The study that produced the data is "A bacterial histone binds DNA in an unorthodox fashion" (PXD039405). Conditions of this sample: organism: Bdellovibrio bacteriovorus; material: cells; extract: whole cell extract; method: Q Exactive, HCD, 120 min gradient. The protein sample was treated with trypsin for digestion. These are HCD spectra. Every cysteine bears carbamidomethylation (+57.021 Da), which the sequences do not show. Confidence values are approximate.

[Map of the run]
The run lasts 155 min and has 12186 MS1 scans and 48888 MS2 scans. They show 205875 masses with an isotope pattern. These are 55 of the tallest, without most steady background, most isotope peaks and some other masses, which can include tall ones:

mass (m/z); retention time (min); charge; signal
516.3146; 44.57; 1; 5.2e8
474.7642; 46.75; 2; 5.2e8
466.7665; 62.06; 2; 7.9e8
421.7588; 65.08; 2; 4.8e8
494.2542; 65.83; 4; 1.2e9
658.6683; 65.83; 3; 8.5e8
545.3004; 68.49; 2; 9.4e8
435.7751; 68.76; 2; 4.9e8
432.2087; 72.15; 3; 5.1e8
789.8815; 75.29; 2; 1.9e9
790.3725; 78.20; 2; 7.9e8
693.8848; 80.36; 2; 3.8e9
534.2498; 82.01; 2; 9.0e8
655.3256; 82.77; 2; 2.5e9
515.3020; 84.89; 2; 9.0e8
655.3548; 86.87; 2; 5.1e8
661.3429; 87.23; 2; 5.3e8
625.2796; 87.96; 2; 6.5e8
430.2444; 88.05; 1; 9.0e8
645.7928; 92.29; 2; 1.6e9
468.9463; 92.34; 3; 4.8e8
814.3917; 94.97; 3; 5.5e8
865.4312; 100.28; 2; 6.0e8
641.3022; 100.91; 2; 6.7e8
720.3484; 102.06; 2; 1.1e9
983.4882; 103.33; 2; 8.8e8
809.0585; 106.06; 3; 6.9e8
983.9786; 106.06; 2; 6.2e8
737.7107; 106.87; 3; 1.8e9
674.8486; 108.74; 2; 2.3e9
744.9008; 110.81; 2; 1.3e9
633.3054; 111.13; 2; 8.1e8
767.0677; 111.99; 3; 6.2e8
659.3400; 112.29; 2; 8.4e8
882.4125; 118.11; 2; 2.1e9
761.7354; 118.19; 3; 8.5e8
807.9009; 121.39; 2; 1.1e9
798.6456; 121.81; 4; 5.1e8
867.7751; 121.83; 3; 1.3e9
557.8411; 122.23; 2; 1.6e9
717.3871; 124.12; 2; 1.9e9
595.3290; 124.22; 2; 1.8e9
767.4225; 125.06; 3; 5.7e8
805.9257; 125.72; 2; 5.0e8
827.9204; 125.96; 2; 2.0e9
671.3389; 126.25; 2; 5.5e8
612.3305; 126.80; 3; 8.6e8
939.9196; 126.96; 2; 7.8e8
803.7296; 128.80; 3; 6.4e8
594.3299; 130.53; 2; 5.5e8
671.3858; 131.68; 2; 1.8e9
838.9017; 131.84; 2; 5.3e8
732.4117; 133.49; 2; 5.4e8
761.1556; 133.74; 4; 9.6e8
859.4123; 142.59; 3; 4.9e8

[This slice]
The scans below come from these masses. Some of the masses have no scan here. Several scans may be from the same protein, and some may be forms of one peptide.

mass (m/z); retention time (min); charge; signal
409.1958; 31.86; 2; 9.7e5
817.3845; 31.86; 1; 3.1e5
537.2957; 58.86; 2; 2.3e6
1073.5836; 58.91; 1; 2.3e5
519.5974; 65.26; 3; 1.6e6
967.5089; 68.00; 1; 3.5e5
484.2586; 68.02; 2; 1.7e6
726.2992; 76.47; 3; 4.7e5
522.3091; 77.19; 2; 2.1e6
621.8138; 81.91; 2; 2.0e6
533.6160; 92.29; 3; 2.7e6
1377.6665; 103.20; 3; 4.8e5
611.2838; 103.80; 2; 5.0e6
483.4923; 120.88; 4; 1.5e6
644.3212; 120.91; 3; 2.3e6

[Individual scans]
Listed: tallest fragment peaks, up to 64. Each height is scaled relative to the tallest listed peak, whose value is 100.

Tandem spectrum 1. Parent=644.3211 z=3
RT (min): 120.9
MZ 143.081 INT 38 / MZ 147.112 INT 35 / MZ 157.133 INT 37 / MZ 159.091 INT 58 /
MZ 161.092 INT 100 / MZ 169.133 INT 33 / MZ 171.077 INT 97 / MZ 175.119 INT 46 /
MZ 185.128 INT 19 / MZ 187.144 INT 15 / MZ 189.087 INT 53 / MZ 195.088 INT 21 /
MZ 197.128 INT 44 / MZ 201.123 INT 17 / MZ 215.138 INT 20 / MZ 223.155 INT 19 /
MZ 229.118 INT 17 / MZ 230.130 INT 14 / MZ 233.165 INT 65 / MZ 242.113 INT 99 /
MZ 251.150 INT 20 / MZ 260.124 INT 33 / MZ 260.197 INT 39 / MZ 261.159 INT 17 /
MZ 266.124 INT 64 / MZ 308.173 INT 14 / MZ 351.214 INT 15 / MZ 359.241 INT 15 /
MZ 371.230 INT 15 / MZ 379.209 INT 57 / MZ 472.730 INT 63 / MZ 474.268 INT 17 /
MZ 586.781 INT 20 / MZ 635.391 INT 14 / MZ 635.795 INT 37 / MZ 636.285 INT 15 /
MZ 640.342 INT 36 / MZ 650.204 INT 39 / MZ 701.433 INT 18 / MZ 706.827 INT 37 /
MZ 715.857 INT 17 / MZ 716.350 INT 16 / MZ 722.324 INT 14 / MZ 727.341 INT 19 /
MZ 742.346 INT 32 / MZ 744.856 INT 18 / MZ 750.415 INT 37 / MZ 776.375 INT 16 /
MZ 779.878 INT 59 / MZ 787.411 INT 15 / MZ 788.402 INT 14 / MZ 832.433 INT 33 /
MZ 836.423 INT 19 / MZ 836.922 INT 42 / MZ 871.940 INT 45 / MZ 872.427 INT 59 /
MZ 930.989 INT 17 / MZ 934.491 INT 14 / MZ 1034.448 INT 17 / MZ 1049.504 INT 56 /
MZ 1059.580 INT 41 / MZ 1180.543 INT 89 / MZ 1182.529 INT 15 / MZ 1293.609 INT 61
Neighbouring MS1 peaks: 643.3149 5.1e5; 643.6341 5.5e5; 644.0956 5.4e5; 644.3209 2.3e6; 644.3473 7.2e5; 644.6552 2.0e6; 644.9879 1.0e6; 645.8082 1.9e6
Ion assignments: 147.112 [y1]; 157.133 [internal-AI-28]; 161.092 [a2]; 171.077 [b2-18]; 185.128 [internal-AI]; 189.087 [b2]; 195.088 [internal-GH]; 223.155 [internal-HL-28]; 242.113 [b3-18]; 251.150 [internal-HL]; 260.124 [b3]; 260.197 [y2]; 266.124 [internal-AGH]; 308.173 [internal-GHL]; 371.230 [y3-18]; 379.209 [internal-IAGH]; 640.342 [y5]; 715.857 [y11^2]; 779.878 [y13^2]; 787.411 [y6]; 836.423 [y14^2]; 871.940 [y15^2]; 934.491 [y7]; 1049.504 [y8]; 1180.543 [y9]
Interpretation: TSAIAGHLMDFFNHEIK
Estimated confidence: 99%

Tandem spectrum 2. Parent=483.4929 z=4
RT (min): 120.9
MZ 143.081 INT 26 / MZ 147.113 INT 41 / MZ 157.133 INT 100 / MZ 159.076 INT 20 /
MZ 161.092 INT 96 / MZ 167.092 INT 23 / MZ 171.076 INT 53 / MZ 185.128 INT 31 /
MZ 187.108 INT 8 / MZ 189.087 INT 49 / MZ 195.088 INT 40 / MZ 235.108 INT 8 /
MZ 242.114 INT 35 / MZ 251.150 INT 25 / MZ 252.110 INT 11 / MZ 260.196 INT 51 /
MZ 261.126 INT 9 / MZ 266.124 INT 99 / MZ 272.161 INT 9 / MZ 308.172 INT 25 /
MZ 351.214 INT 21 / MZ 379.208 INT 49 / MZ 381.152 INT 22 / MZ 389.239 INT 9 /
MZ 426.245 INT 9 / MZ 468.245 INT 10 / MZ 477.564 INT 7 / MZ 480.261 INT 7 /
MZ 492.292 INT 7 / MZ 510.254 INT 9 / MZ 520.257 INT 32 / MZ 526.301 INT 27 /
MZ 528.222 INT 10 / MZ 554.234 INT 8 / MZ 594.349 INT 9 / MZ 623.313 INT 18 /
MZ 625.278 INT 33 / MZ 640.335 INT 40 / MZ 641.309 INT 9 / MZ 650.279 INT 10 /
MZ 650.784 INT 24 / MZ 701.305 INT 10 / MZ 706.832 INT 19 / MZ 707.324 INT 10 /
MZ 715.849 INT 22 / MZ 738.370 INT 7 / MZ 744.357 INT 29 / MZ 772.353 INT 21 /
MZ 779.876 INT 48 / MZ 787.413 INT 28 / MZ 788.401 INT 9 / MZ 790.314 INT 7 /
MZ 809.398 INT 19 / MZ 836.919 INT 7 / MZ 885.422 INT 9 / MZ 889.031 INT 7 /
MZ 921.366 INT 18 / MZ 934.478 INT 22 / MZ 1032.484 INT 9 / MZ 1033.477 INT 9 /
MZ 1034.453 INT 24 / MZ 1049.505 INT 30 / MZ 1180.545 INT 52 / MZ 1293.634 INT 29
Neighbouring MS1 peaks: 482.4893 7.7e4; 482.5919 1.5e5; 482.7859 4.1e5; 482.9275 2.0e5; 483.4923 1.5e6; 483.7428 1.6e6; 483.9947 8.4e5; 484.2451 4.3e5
Same neutral mass as scan 1, in a different charge state and at about the same time. The peaks in common include scan 1's y2, y5, y6, y7, y8, y9, y11^2 and y13^2.
Ion assignments: 147.113 [y1]; 157.133 [internal-AI-28]; 159.076 [internal-SA]; 161.092 [a2]; 167.092 [internal-GH-28]; 171.076 [b2-18]; 185.128 [internal-AI]; 189.087 [b2]; 195.088 [internal-GH]; 242.114 [b3-18]; 251.150 [internal-HL]; 252.110 [internal-NH]; 260.196 [y2]; 266.124 [internal-AGH]; 272.161 [internal-SAI]; 308.172 [internal-GHL]; 379.208 [internal-IAGH]; 381.152 [internal-NHE]; 389.239 [y3]; 477.564 [y11^3]; 520.257 [y13^3]; 526.301 [y4]; 528.222 [internal-FNHE]; 623.313 [y5-17]; 640.335 [y5]; 715.849 [y11^2]; 744.357 [y12^2]; 779.876 [y13^2]; 787.413 [y6]; 934.478 [y7]; 1032.484 [y8-17]; 1049.505 [y8]; 1180.545 [y9]; 1293.634 [y10]
Interpretation: TSAIAGHLMDFFNHEIK
Estimated confidence: 99%

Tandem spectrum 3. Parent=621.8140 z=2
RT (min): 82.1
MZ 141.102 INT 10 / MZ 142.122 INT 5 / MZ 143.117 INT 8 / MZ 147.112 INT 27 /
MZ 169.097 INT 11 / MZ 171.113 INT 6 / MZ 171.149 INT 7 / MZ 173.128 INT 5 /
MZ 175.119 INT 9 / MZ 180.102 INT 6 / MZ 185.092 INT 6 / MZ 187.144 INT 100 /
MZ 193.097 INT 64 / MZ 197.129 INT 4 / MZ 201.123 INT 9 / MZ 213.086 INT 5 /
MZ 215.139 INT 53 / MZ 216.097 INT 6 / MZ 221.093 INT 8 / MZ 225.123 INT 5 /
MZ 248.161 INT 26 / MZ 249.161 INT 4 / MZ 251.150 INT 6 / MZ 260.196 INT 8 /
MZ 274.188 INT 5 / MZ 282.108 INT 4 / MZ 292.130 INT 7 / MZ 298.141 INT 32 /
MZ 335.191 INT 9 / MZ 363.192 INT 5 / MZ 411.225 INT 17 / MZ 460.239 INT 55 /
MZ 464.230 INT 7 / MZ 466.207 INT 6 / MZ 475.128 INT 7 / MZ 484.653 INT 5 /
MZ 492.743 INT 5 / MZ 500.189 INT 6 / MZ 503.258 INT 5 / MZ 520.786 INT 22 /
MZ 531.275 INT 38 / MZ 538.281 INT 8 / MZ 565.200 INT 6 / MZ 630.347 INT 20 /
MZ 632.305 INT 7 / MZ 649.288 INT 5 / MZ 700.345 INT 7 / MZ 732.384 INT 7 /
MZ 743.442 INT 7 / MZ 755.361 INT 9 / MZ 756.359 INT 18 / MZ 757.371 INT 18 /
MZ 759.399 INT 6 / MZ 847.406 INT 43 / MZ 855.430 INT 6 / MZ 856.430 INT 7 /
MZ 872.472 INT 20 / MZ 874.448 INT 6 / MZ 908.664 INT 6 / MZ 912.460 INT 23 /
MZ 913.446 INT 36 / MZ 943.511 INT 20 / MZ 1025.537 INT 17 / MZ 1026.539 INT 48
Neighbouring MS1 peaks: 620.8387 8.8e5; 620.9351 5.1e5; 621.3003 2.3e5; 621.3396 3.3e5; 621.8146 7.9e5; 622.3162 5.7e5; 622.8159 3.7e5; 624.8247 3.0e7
Ion assignments: 147.112 [y1]; 248.161 [y2]; 282.108 [b3-18]; 298.141 [internal-PAE]; 363.192 [y3]; 411.225 [internal-PAEL]; 460.239 [y4]; 500.189 [b5]; 520.786 [y10^2]; 531.275 [y5]; 630.347 [y6]; 743.442 [y7]; 855.430 [y8-17]; 872.472 [y8]; 943.511 [y9]
Interpretation: DSPAELVAPDTK
Estimated confidence: 99%

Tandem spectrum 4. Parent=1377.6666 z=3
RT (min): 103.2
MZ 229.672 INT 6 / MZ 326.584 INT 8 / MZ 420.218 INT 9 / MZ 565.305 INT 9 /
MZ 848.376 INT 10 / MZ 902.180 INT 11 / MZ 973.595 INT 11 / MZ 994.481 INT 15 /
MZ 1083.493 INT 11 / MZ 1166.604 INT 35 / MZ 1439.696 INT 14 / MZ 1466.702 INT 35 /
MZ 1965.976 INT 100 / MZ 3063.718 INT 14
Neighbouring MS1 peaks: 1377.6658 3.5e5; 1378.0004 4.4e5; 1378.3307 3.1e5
Ion assignments: none
Interpretation: unknown

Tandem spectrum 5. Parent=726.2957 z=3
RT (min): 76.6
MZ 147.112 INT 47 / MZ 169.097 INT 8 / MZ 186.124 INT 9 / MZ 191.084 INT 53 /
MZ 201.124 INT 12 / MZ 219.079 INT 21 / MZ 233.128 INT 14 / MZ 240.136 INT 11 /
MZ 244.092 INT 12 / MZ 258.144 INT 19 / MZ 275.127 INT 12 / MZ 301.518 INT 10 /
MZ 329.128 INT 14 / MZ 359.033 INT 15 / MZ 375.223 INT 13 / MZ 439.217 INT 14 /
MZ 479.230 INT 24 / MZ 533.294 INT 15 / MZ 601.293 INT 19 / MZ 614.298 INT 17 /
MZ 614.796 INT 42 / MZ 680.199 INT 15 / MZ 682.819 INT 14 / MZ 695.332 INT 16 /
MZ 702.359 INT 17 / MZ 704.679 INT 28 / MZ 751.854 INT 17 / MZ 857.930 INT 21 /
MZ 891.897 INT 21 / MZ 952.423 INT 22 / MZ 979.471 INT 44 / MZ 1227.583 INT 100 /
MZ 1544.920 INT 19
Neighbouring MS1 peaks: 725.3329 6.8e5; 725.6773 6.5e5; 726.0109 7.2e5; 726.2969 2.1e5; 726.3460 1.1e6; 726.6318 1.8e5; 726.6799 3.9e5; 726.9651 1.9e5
Ion assignments: none
Interpretation: not identified

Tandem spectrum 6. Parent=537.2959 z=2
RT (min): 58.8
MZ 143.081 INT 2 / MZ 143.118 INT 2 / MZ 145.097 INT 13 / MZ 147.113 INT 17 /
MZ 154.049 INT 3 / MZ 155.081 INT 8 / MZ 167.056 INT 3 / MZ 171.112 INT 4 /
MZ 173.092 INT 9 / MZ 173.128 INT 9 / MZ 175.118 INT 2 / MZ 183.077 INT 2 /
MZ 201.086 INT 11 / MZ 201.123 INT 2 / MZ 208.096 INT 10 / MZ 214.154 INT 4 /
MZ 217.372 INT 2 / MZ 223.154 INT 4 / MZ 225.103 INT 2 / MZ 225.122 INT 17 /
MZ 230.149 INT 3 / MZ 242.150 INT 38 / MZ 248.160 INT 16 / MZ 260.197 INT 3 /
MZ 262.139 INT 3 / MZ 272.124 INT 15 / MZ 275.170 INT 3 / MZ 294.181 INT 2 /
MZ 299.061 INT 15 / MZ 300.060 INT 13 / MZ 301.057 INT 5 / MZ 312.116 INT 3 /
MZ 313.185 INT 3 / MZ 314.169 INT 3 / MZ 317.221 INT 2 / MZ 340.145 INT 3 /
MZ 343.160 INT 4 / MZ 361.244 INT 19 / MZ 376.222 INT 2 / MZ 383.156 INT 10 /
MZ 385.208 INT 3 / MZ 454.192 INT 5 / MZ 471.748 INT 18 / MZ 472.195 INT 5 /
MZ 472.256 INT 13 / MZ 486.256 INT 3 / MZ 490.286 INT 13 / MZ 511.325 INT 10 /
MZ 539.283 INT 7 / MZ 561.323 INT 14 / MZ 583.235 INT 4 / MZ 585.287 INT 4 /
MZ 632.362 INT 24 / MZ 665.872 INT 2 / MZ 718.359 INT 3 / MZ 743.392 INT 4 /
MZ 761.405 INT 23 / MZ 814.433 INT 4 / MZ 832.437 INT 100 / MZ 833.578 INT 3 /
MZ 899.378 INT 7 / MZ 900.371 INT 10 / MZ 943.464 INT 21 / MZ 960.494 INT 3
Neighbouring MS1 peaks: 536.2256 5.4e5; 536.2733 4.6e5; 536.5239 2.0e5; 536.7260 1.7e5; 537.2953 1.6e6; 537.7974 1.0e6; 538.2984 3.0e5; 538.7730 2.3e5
Ion assignments: 143.081 [internal-AA]; 147.113 [y1]; 173.092 [internal-AE-28]; 183.077 [internal-AE-18]; 201.086 [internal-AE]; 214.154 [a2]; 225.122 [b2-17]; 230.149 [y2-18]; 242.150 [b2]; 248.160 [y2]; 272.124 [internal-AEA]; 313.185 [b3]; 314.169 [internal-AEL]; 343.160 [internal-AEAA]; 361.244 [y3]; 385.208 [internal-AAEL]; 471.748 [y9-18^2]; 490.286 [y4]; 561.323 [y5]; 632.362 [y6]; 743.392 [y7-18]; 761.405 [y7]; 814.433 [y8-18]; 832.437 [y8]; 943.464 [y9-17]; 960.494 [y9]
Interpretation: LQAEAAELTK
Estimated confidence: 99%

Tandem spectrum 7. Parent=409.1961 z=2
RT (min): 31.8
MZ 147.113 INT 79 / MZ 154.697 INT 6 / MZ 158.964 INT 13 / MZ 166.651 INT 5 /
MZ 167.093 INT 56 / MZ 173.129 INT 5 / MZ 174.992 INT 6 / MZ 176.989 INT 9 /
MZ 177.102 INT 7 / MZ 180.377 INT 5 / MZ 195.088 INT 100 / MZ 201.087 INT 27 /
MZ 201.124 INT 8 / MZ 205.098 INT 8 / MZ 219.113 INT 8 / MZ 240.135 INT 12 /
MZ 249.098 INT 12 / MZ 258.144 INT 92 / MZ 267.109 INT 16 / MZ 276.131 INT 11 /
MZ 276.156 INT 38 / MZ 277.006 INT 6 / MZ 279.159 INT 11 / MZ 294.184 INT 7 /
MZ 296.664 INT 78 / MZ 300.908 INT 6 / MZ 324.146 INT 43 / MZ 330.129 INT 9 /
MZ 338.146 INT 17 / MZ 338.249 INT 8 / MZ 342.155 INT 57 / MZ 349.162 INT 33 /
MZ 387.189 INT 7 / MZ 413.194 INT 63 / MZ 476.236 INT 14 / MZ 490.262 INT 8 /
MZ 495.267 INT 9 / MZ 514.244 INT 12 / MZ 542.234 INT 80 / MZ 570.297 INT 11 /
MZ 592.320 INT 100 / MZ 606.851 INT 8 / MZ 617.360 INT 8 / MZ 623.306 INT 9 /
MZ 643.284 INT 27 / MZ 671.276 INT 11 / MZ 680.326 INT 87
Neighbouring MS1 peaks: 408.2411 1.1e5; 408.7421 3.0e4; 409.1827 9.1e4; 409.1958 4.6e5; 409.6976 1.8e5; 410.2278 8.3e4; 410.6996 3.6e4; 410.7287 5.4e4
Ion assignments: 147.113 [y1]; 167.093 [a2]; 177.102 [internal-GF-28]; 195.088 [b2]; 201.087 [internal-AE]; 205.098 [internal-GF]; 219.113 [internal-FA]; 258.144 [y2-18]; 276.156 [y2]; 324.146 [b3-18]; 330.129 [internal-AEE]; 342.155 [b3]; 387.189 [y3-18]; 413.194 [b4]; 476.236 [y4]; 514.244 [a5]; 542.234 [b5]; 623.306 [y5]; 643.284 [a6]; 671.276 [b6]; 680.326 [y6]
Interpretation: HGFAEEK
Estimated confidence: 99%

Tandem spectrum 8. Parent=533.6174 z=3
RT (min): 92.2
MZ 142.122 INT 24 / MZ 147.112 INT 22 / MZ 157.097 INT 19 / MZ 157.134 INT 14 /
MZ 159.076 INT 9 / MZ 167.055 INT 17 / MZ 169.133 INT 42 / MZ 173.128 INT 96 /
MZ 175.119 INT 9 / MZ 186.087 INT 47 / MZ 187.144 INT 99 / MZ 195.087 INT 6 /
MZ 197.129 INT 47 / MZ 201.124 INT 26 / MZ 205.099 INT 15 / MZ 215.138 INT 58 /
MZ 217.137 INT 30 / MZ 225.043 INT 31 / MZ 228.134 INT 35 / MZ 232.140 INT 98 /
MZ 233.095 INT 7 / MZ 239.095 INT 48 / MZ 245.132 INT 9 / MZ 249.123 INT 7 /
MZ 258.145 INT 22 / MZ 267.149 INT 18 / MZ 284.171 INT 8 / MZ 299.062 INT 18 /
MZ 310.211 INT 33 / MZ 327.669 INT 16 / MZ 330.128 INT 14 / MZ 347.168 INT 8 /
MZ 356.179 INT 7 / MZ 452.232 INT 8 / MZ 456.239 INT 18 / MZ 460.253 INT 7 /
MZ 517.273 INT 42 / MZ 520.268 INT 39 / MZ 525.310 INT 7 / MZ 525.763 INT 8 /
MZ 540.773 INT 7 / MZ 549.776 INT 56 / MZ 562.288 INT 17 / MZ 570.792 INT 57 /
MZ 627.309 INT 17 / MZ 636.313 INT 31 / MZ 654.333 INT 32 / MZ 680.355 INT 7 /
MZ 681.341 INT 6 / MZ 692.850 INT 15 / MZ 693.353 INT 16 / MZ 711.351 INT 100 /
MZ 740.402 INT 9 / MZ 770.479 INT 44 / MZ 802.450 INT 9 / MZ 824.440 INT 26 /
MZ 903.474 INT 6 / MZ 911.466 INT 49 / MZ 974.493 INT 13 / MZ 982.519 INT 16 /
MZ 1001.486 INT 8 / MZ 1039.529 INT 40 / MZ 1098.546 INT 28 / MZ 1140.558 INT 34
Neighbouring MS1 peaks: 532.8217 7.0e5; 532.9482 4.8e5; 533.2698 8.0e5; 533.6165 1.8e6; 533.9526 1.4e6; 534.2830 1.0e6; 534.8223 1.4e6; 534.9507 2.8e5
Ion assignments: 159.076 [internal-TG]; 173.128 [internal-SL-28]; 175.119 [y1]; 187.144 [a2]; 195.087 [internal-GH]; 197.129 [b2-18]; 201.124 [internal-SL]; 205.099 [internal-MT-28]; 215.138 [b2]; 217.137 [internal-LM-28]; 232.140 [y2]; 233.095 [internal-MT]; 245.132 [internal-LM]; 258.145 [internal-SLG]; 310.211 [b3-18]; 327.669 [y6^2]; 347.168 [y3]; 356.179 [y7^2]; 456.239 [y9^2]; 460.253 [y4]; 517.273 [y5]; 520.268 [y11^2]; 570.792 [y12^2]; 627.309 [y13-18^2]; 636.313 [y13^2]; 654.333 [y6]; 692.850 [y14^2]; 693.353 [y14^2 13C]; 711.351 [y7]; 824.440 [y8]; 911.466 [y9]; 982.519 [y10]; 1039.529 [y11]
Interpretation: ITLMTGASLGHGIDGR
Estimated confidence: 99%

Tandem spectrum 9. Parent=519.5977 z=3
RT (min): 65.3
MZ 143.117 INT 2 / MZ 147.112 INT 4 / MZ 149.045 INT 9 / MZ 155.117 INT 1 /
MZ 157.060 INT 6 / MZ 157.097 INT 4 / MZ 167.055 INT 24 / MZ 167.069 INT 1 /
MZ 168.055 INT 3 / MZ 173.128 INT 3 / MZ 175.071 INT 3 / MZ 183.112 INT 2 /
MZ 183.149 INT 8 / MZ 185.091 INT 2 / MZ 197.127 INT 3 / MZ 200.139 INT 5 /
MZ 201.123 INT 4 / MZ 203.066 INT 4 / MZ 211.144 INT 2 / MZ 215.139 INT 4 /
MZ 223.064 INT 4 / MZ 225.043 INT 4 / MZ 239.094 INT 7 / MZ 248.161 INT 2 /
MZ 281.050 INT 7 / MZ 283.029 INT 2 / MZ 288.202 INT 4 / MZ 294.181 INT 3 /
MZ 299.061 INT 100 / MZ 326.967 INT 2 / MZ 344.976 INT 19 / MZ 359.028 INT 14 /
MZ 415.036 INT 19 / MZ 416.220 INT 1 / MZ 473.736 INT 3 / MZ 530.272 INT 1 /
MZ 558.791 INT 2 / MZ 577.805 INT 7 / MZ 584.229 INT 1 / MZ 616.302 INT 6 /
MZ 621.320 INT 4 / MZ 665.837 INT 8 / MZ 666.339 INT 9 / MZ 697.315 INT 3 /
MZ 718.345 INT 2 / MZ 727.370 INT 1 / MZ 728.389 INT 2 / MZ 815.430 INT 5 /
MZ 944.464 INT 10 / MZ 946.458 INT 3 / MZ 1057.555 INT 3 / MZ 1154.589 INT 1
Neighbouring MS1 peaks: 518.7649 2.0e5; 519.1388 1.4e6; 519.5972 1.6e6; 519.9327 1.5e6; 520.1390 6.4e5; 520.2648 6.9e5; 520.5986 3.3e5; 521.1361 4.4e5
Ion assignments: 147.112 [y1]; 175.071 [a2]; 203.066 [b2]; 248.161 [y2]; 577.805 [y10^2]; 621.320 [y11^2]; 728.389 [y6]; 815.430 [y7]; 944.464 [y8]; 1057.555 [y9]; 1154.589 [y10]
Interpretation: SDISPIESTHEITK
Estimated confidence: 90%

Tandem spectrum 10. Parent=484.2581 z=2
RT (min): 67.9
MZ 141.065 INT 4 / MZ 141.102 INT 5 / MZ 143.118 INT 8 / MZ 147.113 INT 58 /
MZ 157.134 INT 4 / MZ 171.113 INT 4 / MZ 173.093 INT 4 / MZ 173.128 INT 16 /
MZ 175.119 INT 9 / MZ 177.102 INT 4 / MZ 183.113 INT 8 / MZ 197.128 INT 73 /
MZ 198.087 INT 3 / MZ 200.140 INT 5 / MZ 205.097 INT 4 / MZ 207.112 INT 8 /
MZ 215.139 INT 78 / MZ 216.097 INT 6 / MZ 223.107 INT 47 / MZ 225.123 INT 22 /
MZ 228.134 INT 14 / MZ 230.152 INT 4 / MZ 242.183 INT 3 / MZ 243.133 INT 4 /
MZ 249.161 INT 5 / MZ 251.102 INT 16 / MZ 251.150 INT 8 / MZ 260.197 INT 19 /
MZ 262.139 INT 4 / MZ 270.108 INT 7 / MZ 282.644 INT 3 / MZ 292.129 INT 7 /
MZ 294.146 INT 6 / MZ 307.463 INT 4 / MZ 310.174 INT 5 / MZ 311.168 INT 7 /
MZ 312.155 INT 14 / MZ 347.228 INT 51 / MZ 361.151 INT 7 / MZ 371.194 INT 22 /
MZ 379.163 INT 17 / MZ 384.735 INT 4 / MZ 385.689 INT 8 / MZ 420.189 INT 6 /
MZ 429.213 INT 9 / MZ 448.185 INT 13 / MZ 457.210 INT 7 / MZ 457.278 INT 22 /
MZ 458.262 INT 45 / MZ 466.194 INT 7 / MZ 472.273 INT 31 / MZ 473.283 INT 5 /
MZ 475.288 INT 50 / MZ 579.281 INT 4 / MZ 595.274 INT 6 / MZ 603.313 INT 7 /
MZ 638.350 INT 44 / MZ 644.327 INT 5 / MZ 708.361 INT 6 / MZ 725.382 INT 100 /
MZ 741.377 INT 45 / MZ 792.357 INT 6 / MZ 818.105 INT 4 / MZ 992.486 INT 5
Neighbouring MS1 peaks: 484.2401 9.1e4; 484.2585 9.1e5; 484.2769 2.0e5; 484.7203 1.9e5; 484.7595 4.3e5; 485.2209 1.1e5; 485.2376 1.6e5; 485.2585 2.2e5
Ion assignments: 147.113 [y1]; 198.087 [internal-QS-18]; 215.139 [a2]; 216.097 [internal-QS]; 223.107 [internal-SY-28]; 225.123 [b2-18]; 243.133 [b2]; 251.102 [internal-SY]; 260.197 [y2]; 292.129 [internal-YQ]; 311.168 [y5-17^2]; 312.155 [b3-18]; 347.228 [y3]; 361.151 [internal-SYQ-18]; 379.163 [internal-SYQ]; 457.278 [y4-18]; 458.262 [y4-17]; 466.194 [internal-SYQS]; 475.288 [y4]; 638.350 [y5]; 708.361 [y6-17]; 725.382 [y6]
Interpretation: ELSYQSLK
Estimated confidence: 99%

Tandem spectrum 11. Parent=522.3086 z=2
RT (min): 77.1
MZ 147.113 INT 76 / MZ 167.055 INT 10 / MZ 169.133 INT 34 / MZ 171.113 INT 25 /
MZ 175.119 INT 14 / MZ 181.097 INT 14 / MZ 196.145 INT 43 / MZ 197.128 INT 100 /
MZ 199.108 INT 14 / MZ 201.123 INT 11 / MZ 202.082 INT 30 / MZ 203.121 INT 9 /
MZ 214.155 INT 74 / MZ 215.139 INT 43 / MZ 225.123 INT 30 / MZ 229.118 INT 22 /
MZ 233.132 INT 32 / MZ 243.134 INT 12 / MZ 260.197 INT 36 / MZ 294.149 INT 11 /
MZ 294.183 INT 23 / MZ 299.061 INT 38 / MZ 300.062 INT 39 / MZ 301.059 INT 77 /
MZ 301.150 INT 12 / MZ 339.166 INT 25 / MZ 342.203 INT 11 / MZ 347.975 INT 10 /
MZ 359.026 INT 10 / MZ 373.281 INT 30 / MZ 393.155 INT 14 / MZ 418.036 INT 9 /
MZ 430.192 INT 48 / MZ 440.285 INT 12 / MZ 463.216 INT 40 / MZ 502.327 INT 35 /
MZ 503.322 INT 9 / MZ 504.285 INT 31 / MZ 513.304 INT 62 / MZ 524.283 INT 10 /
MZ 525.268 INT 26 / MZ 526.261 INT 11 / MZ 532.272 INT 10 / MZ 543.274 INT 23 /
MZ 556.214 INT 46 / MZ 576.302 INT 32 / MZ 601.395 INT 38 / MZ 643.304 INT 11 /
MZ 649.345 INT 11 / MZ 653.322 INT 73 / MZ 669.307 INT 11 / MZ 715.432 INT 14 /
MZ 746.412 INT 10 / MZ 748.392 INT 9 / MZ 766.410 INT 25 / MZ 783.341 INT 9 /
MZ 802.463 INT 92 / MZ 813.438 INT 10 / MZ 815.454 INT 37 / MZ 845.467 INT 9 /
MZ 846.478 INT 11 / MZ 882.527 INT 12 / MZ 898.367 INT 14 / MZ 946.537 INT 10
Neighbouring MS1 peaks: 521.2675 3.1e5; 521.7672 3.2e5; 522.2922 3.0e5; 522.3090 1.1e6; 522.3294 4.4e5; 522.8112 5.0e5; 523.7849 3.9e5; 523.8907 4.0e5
Ion assignments: 147.113 [y1]; 214.155 [a2]; 225.123 [b2-17]; 260.197 [y2]; 301.150 [internal-SNV]; 342.203 [internal-VEI]; 373.281 [y3]; 430.192 [internal-SNVE]; 502.327 [y4]; 513.304 [precursor-18^2]; 524.283 [b5-18]; 525.268 [b5-17]; 601.395 [y5]; 653.322 [b6-18]; 715.432 [y6]; 766.410 [b7-18]; 802.463 [y7]
Interpretation: QISNVEILK
Estimated confidence: 99%

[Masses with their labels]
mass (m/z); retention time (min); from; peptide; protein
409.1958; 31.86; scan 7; HGFAEEK; Acyl-CoA desaturase (Q6MIT0)
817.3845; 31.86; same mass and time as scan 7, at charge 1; HGFAEEK; Acyl-CoA desaturase (Q6MIT0)
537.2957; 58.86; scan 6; LQAEAAELTK; Acyl-CoA desaturase (Q6MIT0)
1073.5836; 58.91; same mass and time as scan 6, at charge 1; LQAEAAELTK; Acyl-CoA desaturase (Q6MIT0)
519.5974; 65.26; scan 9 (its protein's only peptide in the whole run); SDISPIESTHEITK; chaA (rests on one peptide)
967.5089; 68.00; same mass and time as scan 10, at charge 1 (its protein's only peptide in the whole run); ELSYQSLK; Lipoprotein (Q6MNH1) (rests on one peptide)
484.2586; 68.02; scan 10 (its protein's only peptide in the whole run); ELSYQSLK; Lipoprotein (Q6MNH1) (rests on one peptide)
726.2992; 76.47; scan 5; no label; -
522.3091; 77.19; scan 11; QISNVEILK; Acyl-CoA desaturase (Q6MIT0)
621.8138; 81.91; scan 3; DSPAELVAPDTK; Acetyl-CoA hydrolase/transferase family protein (Q6MMK7)
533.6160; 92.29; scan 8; ITLMTGASLGHGIDGR; Acetyl-CoA hydrolase/transferase family protein (Q6MMK7)
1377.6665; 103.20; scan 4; no label; -
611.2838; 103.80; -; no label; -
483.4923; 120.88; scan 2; TSAIAGHLMDFFNHEIK; Acetyl-CoA hydrolase/transferase family protein (Q6MMK7)
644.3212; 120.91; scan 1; TSAIAGHLMDFFNHEIK; Acetyl-CoA hydrolase/transferase family protein (Q6MMK7)

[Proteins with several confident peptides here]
- Scans 1, 2, 3 and 8: 3 peptides of Acetyl-CoA hydrolase/transferase family protein (Bd1620, Q6MMK7). These scans cover residues 60-75 and 221-249 of its 495 residues.
- Scans 6, 7 and 11: 3 peptides of Acyl-CoA desaturase (Bd3068, Q6MIT0). These scans cover residues 269-277 and 280-296 of its 368 residues.